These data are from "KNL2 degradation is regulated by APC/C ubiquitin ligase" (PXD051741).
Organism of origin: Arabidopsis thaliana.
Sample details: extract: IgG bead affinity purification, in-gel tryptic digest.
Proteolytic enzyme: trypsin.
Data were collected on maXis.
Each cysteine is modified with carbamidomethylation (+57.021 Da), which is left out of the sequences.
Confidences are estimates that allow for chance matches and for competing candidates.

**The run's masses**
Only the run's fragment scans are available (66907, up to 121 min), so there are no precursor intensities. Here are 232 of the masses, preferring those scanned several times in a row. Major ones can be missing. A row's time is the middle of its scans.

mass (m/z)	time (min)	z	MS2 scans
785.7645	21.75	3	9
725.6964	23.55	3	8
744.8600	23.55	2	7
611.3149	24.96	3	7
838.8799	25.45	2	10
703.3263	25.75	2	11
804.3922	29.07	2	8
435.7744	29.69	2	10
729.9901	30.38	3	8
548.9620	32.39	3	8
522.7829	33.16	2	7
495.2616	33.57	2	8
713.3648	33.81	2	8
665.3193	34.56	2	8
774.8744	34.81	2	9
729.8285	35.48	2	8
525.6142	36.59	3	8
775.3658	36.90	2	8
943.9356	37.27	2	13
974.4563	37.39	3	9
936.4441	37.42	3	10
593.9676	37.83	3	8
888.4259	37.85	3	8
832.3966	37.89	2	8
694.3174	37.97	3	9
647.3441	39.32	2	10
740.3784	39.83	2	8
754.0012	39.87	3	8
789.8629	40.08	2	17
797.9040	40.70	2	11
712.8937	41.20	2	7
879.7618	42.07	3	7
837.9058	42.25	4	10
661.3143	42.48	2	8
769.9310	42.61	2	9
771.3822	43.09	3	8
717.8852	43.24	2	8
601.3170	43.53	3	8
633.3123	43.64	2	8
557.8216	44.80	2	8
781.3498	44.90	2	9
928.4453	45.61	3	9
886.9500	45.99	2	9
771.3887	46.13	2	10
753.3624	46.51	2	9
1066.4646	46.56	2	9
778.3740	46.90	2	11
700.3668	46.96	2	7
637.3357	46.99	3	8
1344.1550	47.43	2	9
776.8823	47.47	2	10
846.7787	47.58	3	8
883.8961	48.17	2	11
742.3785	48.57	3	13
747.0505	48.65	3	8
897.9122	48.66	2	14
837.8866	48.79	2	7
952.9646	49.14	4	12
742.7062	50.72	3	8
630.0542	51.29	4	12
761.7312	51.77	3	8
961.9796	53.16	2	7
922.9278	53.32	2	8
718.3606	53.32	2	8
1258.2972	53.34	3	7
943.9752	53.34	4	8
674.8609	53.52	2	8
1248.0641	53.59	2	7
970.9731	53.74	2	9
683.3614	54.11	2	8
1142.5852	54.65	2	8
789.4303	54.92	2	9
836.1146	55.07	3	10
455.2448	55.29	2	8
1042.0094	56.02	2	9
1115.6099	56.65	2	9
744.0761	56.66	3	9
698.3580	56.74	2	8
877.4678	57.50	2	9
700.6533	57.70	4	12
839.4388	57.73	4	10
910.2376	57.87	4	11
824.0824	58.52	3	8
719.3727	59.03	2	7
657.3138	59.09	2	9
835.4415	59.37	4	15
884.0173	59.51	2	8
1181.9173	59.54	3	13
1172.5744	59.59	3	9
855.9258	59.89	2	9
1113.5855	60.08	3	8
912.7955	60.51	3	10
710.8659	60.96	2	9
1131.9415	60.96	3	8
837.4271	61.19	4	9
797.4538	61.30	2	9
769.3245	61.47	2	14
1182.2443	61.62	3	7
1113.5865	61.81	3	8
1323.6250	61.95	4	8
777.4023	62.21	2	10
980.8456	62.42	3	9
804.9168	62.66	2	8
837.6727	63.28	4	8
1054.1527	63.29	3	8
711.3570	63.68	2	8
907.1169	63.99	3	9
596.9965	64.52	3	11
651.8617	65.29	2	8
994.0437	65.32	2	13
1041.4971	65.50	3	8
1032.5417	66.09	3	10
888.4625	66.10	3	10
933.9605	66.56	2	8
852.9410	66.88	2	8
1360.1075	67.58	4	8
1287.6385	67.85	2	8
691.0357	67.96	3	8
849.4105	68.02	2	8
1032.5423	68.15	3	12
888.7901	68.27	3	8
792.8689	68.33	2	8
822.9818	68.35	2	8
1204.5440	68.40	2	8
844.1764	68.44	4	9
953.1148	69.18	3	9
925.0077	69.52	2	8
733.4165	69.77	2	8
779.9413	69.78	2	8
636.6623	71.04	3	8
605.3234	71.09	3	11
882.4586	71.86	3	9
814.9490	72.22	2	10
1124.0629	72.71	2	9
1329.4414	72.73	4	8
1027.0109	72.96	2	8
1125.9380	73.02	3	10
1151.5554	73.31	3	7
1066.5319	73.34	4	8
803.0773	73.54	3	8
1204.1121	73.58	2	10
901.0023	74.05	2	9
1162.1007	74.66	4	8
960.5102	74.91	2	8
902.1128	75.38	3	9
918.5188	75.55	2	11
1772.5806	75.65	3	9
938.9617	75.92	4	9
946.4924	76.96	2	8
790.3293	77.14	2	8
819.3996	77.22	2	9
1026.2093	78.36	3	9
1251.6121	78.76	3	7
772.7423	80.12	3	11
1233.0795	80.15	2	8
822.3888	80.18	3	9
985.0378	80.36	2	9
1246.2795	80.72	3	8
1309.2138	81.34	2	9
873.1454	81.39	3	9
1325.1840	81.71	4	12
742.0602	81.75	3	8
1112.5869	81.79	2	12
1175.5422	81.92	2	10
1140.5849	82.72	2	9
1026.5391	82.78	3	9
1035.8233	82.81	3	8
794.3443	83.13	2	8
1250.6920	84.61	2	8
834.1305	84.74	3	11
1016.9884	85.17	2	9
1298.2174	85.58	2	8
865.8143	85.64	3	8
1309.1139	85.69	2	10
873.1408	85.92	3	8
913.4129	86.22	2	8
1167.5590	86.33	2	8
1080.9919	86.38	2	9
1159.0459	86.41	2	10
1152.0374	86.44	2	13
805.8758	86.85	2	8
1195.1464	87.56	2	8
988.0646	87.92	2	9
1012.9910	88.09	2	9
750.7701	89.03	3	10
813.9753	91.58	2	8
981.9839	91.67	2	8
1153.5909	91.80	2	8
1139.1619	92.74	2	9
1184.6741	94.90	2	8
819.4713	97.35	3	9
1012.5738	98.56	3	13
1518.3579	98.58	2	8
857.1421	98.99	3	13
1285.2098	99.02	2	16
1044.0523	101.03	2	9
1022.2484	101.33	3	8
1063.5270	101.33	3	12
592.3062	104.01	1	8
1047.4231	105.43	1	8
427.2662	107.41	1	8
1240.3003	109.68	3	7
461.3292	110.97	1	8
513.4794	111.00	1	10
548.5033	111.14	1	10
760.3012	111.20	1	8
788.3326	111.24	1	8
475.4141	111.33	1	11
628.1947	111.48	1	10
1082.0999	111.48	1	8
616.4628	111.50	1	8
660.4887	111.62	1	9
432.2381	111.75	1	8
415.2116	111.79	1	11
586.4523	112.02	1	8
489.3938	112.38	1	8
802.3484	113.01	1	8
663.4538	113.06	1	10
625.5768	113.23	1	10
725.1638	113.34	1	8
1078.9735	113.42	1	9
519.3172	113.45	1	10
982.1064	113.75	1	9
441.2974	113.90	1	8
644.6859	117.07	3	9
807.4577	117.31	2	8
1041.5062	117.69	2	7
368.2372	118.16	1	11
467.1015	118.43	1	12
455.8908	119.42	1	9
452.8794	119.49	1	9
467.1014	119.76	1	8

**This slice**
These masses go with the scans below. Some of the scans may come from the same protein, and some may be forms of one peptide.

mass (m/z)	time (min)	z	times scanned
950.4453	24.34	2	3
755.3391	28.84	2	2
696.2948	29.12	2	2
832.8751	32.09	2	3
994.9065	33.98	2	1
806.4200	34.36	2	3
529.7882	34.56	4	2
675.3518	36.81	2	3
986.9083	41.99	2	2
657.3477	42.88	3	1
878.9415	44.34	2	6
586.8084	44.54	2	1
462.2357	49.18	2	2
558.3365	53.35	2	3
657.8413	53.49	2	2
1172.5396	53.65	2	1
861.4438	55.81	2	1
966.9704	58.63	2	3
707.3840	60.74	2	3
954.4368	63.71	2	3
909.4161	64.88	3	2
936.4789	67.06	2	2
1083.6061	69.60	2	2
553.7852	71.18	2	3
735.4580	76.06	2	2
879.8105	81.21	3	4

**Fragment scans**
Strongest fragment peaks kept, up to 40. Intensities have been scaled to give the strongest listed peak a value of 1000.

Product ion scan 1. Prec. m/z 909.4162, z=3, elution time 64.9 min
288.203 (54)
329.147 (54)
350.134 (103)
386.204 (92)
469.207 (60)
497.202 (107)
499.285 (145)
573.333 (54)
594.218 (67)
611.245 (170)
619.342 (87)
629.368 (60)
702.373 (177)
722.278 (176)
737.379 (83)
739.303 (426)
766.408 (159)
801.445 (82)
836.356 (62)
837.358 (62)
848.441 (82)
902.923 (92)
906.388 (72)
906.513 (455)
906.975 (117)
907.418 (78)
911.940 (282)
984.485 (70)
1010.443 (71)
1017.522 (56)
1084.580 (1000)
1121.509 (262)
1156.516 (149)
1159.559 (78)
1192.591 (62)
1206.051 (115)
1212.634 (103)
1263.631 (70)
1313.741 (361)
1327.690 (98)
Peak annotations: y2 +IR 288.20, y5 +ETT 619.34, y6 +F 766.41, y8 +SM 984.49, y20^2 1156.52, y21^2 +V 1206.05, b14^2 836.36, b16-18^2 906.39
Assignment: EWVASSLDFDKDYDASMFETTIR, good

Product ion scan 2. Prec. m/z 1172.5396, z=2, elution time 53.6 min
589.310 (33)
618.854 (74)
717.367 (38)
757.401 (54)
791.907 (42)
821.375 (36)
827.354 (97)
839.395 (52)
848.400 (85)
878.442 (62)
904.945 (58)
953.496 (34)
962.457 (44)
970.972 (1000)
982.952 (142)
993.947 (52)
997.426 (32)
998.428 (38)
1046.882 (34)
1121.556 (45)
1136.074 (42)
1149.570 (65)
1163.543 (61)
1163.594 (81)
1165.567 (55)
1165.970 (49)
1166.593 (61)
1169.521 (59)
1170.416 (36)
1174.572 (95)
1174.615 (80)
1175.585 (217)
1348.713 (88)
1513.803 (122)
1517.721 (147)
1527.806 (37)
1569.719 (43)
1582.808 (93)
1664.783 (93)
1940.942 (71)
Peak annotations: y4 589.31, y5 +Q 717.37, y13 1517.72, y14 +F 1664.78, b7 827.35, prec-18^2 1163.54
Assignment: YSDVSQFPEGSSTEIQVWER, tentative

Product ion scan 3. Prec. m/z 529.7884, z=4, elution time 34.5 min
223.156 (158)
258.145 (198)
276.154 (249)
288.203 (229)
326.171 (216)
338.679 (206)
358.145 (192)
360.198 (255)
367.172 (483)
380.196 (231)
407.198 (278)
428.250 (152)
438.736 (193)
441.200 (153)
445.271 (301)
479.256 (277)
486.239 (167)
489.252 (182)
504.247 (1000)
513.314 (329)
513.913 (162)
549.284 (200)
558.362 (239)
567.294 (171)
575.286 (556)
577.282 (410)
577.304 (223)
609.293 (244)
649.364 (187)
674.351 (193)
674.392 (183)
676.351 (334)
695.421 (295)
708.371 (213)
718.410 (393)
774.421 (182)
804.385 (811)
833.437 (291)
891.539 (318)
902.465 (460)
Peak annotations: y4 445.27, y5 +I 558.36, y6 +H 695.42, y8 +PV 891.54, b9^2 489.25, y4-17 428.25
Assignment: SDVGERPHVTFPVHIQVAK, good

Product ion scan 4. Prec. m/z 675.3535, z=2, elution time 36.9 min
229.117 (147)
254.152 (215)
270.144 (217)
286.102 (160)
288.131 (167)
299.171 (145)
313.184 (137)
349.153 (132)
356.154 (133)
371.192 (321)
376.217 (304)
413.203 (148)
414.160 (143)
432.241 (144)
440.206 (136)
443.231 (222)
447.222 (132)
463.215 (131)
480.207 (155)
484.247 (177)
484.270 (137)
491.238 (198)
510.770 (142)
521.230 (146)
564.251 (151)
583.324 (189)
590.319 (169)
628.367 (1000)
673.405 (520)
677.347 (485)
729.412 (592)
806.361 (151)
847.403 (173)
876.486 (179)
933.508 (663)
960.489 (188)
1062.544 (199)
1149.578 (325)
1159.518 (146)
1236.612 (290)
Peak annotations: y4 432.24, y6 +PV 628.37, y7 +T 729.41, y8 +F 876.49, y9 +G 933.51, y10 +E 1062.54, y11 +S 1149.58, y12 +S 1236.61, b3-18 270.14
Assignment: LSSEGFTPVEGVK, firm

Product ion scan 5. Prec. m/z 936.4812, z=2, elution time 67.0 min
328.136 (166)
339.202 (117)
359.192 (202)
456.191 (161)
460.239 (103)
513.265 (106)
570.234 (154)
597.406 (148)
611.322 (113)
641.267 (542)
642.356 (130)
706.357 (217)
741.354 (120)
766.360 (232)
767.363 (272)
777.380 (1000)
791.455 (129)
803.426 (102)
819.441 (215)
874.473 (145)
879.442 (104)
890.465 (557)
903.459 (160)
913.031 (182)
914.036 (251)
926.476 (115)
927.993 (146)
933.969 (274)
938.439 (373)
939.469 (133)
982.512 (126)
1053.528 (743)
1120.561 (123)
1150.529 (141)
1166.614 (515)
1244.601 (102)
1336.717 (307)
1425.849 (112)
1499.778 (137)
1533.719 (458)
Peak annotations: y7 777.38, y8 +L 890.47, y9 +Y 1053.53, y10 +L 1166.61, y12 +GL 1336.72, y13 +Y 1499.78, b7 706.36, b8 +L 819.44, b9 +Y 982.51
Assignment: LAMGYGLLYLPSMSEVK, good

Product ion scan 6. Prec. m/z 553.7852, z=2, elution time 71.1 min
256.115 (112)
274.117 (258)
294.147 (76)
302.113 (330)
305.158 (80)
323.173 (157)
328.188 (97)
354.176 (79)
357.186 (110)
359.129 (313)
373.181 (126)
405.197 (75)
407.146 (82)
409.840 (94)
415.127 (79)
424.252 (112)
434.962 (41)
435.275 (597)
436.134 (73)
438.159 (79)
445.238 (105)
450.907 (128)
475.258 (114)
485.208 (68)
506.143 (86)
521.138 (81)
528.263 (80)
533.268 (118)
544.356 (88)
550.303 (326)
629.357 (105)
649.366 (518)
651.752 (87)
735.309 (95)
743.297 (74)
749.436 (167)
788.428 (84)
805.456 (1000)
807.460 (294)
Peak annotations: y3 +LFR 435.28, y4 +D 550.30, y5 +V 649.37, y7 +GV 805.46, b2 +DW 302.11, b3 +G 359.13, y2-17 305.16, y4-17 533.27, y7-17 788.43, a2 274.12, int. VDL 328.19, int. VDLF 475.26
Assignment: DWGVVDLFR, firm

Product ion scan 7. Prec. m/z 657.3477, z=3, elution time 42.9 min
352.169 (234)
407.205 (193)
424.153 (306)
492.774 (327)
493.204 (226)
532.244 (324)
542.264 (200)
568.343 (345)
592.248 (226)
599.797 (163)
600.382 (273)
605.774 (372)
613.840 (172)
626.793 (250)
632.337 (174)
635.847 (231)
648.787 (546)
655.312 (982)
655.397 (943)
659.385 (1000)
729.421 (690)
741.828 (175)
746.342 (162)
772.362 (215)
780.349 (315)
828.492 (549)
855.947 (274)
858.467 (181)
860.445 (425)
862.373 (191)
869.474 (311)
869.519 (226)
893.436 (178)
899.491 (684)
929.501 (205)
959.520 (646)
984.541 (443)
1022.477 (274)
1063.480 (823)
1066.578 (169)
Peak annotations: y9 869.52, y10 +N[Deamidated] 984.54, y10^2 492.77, y12^2 +EL 613.84, y16-17^2 855.95
Assignment: LEQMLEELN[Deamidated]GGVGNKPLK, tentative

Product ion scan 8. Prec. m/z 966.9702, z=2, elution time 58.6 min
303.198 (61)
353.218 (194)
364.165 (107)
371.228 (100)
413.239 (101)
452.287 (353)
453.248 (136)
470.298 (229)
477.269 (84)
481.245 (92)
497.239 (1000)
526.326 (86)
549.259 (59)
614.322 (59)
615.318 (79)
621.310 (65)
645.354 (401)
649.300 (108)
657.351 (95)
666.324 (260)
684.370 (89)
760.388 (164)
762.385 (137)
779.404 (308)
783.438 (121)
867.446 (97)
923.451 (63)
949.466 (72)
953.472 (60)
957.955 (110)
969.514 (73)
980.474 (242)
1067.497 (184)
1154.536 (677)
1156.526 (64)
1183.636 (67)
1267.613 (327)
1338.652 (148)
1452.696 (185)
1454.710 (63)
Peak annotations: y3 +VGK 303.20, y5 +SS 477.27, y7 +PA 645.35, y8 +D 760.39, y9 +Y 923.45, y10 +G 980.47, y11 +S 1067.50, y12 +S 1154.54, y13 +L 1267.61, y14 +A 1338.65, y15 +N 1452.70, b4 481.25, b6 +NA 666.32, b7 +L 779.40, b9 +SS 953.47, b3-18 364.17, b6-17 649.30, b7-17 762.39, b11-17 1156.53, a4 453.25, prec-18^2 957.96
Assignment: FSFVNALSSGYDPASSVGK, firm

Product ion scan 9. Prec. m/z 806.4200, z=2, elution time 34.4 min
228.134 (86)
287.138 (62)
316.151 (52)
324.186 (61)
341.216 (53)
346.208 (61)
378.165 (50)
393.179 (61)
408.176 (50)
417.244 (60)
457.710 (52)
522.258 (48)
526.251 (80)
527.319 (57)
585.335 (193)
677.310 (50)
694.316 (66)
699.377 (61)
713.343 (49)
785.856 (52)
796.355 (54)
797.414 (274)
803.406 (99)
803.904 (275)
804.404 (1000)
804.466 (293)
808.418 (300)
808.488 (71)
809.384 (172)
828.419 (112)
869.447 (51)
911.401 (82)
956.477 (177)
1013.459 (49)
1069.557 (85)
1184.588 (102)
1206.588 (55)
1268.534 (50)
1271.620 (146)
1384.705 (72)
Peak annotations: y3 +AQK 346.21, y4 +A 417.24, y6 +PA 585.34, y7 +N 699.38, y8 +E 828.42, y9 +Q 956.48, y10 +L 1069.56, y11 +D 1184.59, y12 +S 1271.62, y13 +L 1384.71, b2 +QV 228.13, b3 +L 341.22, b5-17 526.25, prec-18^2 797.41, int. LSD 316.15
Assignment: QVLSDLQENPAAAQK, firm

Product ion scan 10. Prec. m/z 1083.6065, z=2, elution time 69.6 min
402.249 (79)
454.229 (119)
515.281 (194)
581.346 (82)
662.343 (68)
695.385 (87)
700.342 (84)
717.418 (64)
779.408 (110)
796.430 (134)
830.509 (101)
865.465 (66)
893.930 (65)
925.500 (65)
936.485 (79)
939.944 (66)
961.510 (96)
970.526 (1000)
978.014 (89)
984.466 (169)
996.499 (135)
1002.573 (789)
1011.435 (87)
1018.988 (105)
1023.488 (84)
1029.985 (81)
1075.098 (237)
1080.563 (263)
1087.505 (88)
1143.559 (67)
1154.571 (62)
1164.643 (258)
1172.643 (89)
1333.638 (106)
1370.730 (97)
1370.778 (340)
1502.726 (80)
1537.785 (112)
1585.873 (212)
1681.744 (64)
Peak annotations: y3 +NLR 402.25, y8 1002.57, y12 1370.78, y14 +NT 1585.87, y17^2 +PAW 970.53, b5 581.35, b6 +N 695.39, b7 +T 796.43, b11 1164.64, y17-18^2 961.51, b7-17 779.41, prec-17^2 1075.10
Assignment: LLPAWNTPTGIPYNIINLR, good

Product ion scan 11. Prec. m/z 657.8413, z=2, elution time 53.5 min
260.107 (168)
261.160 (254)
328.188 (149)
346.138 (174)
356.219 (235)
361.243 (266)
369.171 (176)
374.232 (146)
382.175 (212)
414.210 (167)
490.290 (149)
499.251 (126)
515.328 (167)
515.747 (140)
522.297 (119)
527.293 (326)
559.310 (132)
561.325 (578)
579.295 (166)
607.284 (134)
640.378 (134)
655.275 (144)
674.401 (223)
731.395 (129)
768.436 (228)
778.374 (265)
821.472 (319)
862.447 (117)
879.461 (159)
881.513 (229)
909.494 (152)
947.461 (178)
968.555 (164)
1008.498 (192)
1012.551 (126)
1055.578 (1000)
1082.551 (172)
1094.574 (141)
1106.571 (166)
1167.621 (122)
Peak annotations: y3 +TLK 361.24, y4 +E 490.29, y5 +A 561.33, y6 +L 674.40, y7 +F 821.47, y8 +F 968.56, y9 +S 1055.58, b2 +MQ 260.11, int. SFF 382.18
Assignment: MQSFFLAETLK, firm

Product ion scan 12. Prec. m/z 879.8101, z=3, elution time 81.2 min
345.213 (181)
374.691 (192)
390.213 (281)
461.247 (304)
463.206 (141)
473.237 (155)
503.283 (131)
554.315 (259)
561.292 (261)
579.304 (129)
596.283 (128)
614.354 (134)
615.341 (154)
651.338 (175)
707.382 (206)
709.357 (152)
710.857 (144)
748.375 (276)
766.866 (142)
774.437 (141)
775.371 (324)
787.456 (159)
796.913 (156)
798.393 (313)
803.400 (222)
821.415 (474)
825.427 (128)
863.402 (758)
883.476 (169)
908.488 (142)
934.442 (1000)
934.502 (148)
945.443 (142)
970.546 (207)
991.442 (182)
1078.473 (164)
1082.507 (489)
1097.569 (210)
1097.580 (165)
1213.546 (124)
Peak annotations: y7 707.38, y8 +N 821.42, y9 +L 934.50, y10 +Y 1097.57, y8-18 803.40
Assignment: SLLPFTQSIPLTIEYLNTASFGPK, tentative

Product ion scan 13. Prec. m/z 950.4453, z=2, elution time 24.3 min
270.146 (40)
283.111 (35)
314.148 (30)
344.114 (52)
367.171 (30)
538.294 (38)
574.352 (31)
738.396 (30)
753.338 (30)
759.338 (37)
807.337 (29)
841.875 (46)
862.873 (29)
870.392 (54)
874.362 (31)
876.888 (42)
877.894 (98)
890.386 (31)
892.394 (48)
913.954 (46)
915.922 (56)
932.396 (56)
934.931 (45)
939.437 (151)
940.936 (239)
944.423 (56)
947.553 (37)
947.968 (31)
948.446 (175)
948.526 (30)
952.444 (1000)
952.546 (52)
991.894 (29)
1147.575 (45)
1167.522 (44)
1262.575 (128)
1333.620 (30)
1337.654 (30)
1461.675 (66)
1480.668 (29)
Peak annotations: y11 1262.58, b4 367.17, b11 1167.52, b14 +EAL 1480.67, b16^2 +SD 841.88
Assignment: SAAHASLNHYDEALSDAK, good

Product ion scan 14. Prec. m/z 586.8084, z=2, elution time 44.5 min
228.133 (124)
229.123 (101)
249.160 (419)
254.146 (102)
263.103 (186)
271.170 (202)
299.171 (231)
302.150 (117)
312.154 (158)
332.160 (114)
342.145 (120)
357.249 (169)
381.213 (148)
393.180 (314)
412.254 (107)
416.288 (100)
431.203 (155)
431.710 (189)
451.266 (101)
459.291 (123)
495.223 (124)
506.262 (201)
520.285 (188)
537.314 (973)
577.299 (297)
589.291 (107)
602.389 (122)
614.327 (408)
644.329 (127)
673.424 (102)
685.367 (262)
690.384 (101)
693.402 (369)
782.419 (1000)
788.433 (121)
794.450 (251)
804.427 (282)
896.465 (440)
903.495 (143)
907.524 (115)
Peak annotations: y3 +YLR 451.27, y4 +Y 614.33, y5 +A 685.37, y6 +P 782.42, y7 +N 896.47, a2 249.16, int. PAY 332.16, int. PAYY 495.22
Assignment: YLNPAYYLR, firm

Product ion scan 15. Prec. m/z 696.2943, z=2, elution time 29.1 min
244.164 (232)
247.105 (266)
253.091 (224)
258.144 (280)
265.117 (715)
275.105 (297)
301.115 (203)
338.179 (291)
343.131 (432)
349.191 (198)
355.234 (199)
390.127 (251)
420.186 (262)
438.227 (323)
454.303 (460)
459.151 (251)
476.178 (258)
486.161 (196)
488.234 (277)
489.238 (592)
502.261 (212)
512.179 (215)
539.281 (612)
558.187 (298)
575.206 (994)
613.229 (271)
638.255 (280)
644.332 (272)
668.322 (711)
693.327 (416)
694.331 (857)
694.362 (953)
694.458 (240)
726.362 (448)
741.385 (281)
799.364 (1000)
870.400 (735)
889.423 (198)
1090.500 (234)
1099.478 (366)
Peak annotations: y4 539.28, y5 +E 668.32, y6 +M 799.36, y7 +A 870.40, y9 +DN 1099.48, y2-17 258.14, b2-18 275.11, b3-18 390.13, b5-18 575.21, a2 265.12, int. DNA 301.12
Assignment: EYDNAMETYQK, firm

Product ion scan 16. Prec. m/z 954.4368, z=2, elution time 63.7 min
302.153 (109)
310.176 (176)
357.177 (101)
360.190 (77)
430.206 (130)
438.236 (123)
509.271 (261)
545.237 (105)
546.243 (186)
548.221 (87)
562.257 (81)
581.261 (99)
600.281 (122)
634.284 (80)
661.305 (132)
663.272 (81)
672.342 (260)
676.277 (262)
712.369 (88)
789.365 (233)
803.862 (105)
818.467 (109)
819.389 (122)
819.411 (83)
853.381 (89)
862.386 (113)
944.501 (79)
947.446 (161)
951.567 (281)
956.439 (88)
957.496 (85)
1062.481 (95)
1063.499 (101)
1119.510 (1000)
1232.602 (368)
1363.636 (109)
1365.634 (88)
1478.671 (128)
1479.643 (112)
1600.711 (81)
Peak annotations: y2 +YK 310.18, y4 +GA 438.24, y5 +A 509.27, y6 +Y 672.34, y7 +F 819.41, y9 +NE 1062.48, y10 +G 1119.51, y11 +L 1232.60, y12 +M 1363.64, y13 +D 1478.67, y14^2 +Q 803.86, b3 +GMI 302.15, b4 +Q 430.21, b5 +D 545.24, b6 +M 676.28, b7 +L 789.37, int. IQD 357.18
Assignment: GMIQDMLGNEFYAGAYK, firm

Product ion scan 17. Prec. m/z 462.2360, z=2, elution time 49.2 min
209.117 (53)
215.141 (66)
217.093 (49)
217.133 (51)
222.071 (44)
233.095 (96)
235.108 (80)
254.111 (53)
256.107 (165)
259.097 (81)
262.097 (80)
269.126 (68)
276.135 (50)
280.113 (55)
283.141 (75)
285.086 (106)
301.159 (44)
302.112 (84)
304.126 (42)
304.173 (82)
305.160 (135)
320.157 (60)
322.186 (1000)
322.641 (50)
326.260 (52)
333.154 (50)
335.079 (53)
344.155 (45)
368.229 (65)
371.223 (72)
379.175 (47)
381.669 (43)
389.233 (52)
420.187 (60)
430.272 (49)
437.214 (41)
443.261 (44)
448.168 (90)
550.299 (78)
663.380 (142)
Peak annotations: y2 +FR 322.19, y3 +D 437.21, y4 +L 550.30, y5 +I 663.38, y2-17 305.16, y3-17 420.19, a2 233.10
Assignment: MEILDFR, firm

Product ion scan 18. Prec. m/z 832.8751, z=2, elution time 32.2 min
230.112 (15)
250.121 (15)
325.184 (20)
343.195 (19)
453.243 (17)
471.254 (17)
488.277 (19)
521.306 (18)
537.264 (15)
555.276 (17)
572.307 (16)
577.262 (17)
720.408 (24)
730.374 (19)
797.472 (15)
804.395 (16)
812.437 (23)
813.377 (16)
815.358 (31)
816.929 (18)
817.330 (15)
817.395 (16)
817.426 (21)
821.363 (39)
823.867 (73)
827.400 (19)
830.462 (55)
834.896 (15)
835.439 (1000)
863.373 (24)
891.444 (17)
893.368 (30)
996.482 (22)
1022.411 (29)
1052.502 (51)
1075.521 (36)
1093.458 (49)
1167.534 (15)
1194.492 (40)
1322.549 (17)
Peak annotations: y7 893.37, y8 +E 1022.41, y9 +A 1093.46, y10 +T 1194.49, y11 +Q 1322.55, b2 +QT 230.11, b3 +I 343.20, b4 +Q 471.25, b5 +T 572.31, b3-18 325.18, b4-18 453.24, b5-17 555.28, prec-18^2 823.87
Assignment: QTIQTAEDEEVMDR, good

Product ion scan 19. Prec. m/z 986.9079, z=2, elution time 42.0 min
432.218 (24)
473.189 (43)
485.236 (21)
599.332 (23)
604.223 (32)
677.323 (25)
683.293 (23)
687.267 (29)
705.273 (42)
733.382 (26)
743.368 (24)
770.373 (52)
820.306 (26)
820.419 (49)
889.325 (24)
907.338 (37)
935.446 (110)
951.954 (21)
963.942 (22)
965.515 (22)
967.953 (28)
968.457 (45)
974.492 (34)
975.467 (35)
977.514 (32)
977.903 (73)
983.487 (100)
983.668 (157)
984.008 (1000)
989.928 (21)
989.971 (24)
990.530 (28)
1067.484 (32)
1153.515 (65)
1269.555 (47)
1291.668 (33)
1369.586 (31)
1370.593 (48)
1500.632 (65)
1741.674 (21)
Peak annotations: y4 432.22, y7 +STL 733.38, y8 +S 820.42, y9 +D 935.45, y11 +SM 1153.52, y13 +TD 1369.59, y14 +M 1500.63, b4 473.19, b5 +M 604.22, b6 +T 705.27, b7 +D 820.31, b8 +S 907.34, b16 1741.67, b6-18 687.27, b8-18 889.33, prec-18^2 977.90, y13 isotope 1370.59
Assignment: VDEEMTDSMDSSTLEAGR, firm

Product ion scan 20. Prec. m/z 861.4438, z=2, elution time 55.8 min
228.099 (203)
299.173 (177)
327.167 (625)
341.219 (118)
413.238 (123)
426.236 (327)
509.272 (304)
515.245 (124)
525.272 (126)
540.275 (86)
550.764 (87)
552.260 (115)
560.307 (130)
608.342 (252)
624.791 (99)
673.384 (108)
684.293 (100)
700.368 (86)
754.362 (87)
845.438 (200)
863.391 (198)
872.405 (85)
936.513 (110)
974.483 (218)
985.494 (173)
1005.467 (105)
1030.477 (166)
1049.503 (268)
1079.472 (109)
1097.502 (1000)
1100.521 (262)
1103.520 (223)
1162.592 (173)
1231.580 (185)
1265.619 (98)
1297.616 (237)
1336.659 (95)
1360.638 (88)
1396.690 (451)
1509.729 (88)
Peak annotations: y9 1049.50, y10 +L 1162.59, y13 +AEF 1509.73, b4 413.24, b5 +F 560.31, b6 +L 673.38
Assignment: VIAEFLSTEEVEDIK, good

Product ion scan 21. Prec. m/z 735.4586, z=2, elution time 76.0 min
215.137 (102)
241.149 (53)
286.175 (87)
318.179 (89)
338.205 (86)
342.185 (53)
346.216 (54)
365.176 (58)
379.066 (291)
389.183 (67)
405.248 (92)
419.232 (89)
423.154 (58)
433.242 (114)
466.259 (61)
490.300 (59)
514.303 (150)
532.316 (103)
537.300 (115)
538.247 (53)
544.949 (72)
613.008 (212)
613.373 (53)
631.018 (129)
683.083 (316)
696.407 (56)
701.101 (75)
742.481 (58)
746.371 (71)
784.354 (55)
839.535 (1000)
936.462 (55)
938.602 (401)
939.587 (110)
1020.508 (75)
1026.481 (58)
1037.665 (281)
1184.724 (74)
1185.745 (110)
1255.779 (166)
Peak annotations: y6 742.48, y7 +P 839.54, y8 +V 938.60, y9 +V 1037.67, y10 +F 1184.72, y11 +A 1255.78, b2 +TL 215.14, b3 +A 286.18, b4 +F 433.24, b5 +V 532.32, b5-18 514.30, b6-18 613.37, a4 405.25, int. AFV 318.18
Assignment: TLAFVVPLVEILR, firm

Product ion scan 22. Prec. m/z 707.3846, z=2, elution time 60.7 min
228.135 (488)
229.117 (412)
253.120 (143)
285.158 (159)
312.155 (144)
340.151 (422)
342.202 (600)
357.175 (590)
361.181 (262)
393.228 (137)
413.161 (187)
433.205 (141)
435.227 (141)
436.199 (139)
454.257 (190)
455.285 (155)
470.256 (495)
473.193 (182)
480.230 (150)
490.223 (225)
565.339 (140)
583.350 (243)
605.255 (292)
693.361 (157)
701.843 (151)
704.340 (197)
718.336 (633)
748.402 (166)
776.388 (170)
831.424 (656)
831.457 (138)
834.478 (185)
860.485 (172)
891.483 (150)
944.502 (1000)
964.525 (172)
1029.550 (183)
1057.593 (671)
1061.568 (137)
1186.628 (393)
Peak annotations: y3 +ADR 361.18, y4 +E 490.22, y5 +D 605.26, y6 +L 718.34, y7 +I 831.42, y8 +L 944.50, y9 +I 1057.59, y10 +E 1186.63, b2 +NL 228.14, b3 +E 357.18, b4 +I 470.26, b5 +L 583.35, y4-17 473.19, b3-17 340.15, b5-18 565.34, int. LD 229.12, int. ILD 342.20, int. LILD 455.29
Assignment: NLEILILDEADR, firm

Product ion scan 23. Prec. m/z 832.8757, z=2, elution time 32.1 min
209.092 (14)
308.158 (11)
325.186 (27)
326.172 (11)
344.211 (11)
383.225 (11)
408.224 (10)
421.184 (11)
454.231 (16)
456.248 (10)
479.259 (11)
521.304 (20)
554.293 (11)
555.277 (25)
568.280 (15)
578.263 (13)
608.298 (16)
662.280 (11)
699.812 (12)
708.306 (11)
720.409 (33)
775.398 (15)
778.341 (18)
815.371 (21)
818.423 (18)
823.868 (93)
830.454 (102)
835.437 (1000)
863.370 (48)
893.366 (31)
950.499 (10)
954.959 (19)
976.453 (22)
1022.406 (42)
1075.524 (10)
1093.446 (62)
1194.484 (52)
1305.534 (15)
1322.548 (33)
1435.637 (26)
Same precursor as scan 18 and at about the same time. The peaks in common include that scan's y7, y8, y9, y10 and y11.
Peak annotations: y3 +MDR 421.18, y6 +EEV 778.34, y7 +D 893.37, y8 +E 1022.41, y9 +A 1093.45, y10 +T 1194.48, y11 +Q 1322.55, y12 +I 1435.64, y11-17 1305.53, b3-18 325.19, b3-17 326.17, b4-17 454.23, b5-18 554.29, b5-17 555.28, prec-18^2 823.87
Assignment: QTIQTAEDEEVMDR, firm

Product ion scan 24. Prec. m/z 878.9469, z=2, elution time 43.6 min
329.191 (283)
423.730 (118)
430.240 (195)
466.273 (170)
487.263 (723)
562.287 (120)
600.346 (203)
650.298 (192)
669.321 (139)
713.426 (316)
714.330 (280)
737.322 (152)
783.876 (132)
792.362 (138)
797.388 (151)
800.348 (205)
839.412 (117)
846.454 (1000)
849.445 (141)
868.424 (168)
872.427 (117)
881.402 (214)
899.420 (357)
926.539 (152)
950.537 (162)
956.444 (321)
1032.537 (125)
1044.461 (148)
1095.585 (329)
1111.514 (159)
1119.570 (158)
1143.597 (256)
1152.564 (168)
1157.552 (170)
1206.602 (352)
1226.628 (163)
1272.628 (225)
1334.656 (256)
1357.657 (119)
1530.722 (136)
Peak annotations: y3 +PGR 329.19, y4 +T 430.24, y5 +G 487.26, y6 +I 600.35, y7 +L 713.43, y9 +NV 926.54, y11 +GC 1143.60, y12 +E 1272.63, y14 +EE 1530.72, b9 1044.46, b10 +L 1157.55
Assignment: IIEEEGCNVLIGTPGR, firm

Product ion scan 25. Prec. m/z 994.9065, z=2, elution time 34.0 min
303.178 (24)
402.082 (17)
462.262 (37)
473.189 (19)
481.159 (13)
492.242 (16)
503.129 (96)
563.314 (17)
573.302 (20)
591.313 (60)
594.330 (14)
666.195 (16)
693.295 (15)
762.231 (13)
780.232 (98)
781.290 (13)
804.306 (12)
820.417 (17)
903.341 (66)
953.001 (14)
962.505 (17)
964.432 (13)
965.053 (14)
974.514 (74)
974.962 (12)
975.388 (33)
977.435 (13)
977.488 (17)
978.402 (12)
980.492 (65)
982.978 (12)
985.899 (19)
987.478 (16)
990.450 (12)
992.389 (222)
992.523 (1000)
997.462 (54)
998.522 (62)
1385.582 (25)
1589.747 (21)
Compared with scan 19, this peptide measures about 16.00 Da heavier. Recurring here: scan 19's b4 and y8. Shifted by that mass: scan 19's y13 to 1385.58.
Peak annotations: y3 +AGR 303.18, y8 820.42, y13 1385.58, y13^2 693.30, b4 473.19, prec-18^2 985.90
Assignment: VDEEMTDSM[Oxidation]DSSTLEAGR, tentative

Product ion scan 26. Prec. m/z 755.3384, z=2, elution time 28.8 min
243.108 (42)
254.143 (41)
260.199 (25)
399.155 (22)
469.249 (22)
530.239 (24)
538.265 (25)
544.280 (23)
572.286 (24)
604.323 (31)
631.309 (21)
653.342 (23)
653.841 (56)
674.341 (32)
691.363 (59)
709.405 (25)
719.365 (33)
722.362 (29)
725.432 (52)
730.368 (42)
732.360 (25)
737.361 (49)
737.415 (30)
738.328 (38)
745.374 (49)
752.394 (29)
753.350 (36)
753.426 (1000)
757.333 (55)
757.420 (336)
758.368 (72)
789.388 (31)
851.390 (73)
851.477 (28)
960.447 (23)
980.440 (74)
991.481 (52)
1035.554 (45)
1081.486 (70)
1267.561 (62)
Peak annotations: y2 +LK 260.20, y5 +SQE 604.32, y6 +S 691.36, y7 +C 851.39, y8 +E 980.44, y9 +T 1081.49, y10 +W 1267.56, b2 +NQ 243.11, b4 +WT 530.24, y6-17 674.34
Assignment: NQWTECSSQELK, firm

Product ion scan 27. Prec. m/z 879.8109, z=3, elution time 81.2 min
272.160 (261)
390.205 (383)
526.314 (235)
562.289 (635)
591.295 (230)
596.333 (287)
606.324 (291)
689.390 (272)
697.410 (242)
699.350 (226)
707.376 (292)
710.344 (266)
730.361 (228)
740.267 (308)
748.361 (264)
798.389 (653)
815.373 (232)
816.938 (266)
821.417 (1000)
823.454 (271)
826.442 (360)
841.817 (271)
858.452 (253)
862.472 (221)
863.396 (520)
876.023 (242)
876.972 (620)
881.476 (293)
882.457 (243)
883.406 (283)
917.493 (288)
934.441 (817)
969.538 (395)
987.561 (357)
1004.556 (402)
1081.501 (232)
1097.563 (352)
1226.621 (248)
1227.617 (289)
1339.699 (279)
Peak annotations: y6 606.32, y7 +T 707.38, y8 +N 821.42, y10 +YL 1097.56, y11 +E 1226.62, y12 +I 1339.70, b9 987.56, y15-18^2 816.94, y17-17^2 917.49, b9-18 969.54, y11 isotope 1227.62
Assignment: SLLPFTQSIPLTIEYLNTASFGPK, good

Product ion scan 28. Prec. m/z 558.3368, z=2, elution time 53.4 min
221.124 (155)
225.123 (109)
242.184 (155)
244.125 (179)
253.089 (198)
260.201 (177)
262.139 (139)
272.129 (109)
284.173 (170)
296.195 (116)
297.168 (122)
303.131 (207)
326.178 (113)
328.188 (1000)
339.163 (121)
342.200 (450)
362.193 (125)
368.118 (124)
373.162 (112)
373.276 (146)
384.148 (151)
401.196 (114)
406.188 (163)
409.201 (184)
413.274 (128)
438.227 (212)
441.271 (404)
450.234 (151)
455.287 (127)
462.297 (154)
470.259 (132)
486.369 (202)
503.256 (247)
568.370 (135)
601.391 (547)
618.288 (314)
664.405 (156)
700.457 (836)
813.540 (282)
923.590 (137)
Peak annotations: y2 +IK 260.20, y3 +L 373.28, y4 +L 486.37, y5 +D 601.39, y6 +V 700.46, y7 +L 813.54, b3 +SSQ 303.13, y2-18 242.18, y8-18 923.59, y8-18^2 462.30, int. LVD 328.19, int. DLL 342.20, int. LVDL 441.27, int. DLLI 455.29
Assignment: SSQLVDLLIK, firm

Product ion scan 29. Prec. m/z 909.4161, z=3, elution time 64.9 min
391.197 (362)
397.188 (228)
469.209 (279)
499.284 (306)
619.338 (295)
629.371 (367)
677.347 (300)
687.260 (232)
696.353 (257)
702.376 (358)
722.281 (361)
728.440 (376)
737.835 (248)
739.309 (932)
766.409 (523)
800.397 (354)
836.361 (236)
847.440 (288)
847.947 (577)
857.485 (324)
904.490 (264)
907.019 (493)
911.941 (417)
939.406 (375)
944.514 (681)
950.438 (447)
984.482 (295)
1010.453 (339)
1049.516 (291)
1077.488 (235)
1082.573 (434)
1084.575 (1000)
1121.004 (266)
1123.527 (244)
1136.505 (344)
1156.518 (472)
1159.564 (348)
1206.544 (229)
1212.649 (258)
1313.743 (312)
The same precursor as scan 1 and at about the same time. Shared peaks include that scan's b14^2, y5, y6, y8 and y20^2.
Peak annotations: y5 619.34, y6 +F 766.41, y8 +SM 984.48, y18^2 1077.49, y19^2 +S 1121.00, y20^2 +A 1156.52, b14^2 836.36, b3-18 397.19
Assignment: EWVASSLDFDKDYDASMFETTIR, good

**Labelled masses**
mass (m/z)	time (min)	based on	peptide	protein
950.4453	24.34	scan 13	SAAHASLNHYDEALSDAK	HOP2
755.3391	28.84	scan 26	NQWTECSSQELK	ETG1
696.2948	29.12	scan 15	EYDNAMETYQK	HOP2
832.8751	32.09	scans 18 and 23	QTIQTAEDEEVMDR	RH18
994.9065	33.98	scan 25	VDEEMTDSM[Oxidation]DSSTLEAGR (uncertain)	ETG1, if the peptide is right
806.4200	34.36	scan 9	QVLSDLQENPAAAQK	HOP2
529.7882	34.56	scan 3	SDVGERPHVTFPVHIQVAK	GIP1
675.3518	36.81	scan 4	LSSEGFTPVEGVK	RH18
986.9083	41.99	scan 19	VDEEMTDSMDSSTLEAGR	ETG1
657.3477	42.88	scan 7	LEQMLEELN[Deamidated]GGVGNKPLK (uncertain)	MNS1, if the peptide is right
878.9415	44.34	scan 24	IIEEEGCNVLIGTPGR	RH18
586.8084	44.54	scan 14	YLNPAYYLR	MNS1
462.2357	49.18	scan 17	MEILDFR	RH18
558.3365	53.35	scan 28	SSQLVDLLIK	RH18
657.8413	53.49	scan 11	MQSFFLAETLK	MNS1 (or a close relative)
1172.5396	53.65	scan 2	YSDVSQFPEGSSTEIQVWER (uncertain)	ETG1, if the peptide is right
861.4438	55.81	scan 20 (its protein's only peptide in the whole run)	VIAEFLSTEEVEDIK	CPK13 (rests on one peptide)
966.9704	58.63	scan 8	FSFVNALSSGYDPASSVGK	ETG1
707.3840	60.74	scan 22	NLEILILDEADR	RH18 (or a close relative)
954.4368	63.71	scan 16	GMIQDMLGNEFYAGAYK	ETG1
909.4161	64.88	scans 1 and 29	EWVASSLDFDKDYDASMFETTIR	MNS1
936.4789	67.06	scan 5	LAMGYGLLYLPSMSEVK	RH18
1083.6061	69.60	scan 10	LLPAWNTPTGIPYNIINLR	MNS1
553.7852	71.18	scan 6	DWGVVDLFR	ETG1
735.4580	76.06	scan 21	TLAFVVPLVEILR	RH18
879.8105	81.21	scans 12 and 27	SLLPFTQSIPLTIEYLNTASFGPK	ETG1

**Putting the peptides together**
- Scans 1, 10, 11, 14 and 29: 4 peptides of Mannosyl-oligosaccharide 1,2-alpha-mannosidase MNS1 (MNS1, Q9C512). These scans cover residues 15-23, 161-183, 211-229 and 498-508 of its 560 residues. 1 of the peptides could also come from a close relative. Scan 7 may belong here too.
- Scans 4, 5, 17, 18, 21, 22, 23, 24 and 28: 8 peptides of DEAD-box ATP-dependent RNA helicase 18 (RH18, Q9FLB0). These scans cover residues 67-79, 137-152, 160-178, 262-271, 460-476, 480-492 and 552-565 of its 593 residues. 1 of the peptides could also come from a close relative.
- Scans 6, 8, 16, 19, 26 and 27: 6 peptides of Mini-chromosome maintenance complex-binding protein (ETG1, Q501D5). These scans cover residues 18-45, 78-94, 135-146, 163-180 and 378-401 of its 589 residues. Scans 2, 12 and 25 may belong here too.
- Scans 9, 13 and 15: 3 peptides of Hsp70-Hsp90 organizing protein 2 (HOP2, Q5XEP2). These scans cover residues 43-60, 465-475 and 534-548 of its 571 residues.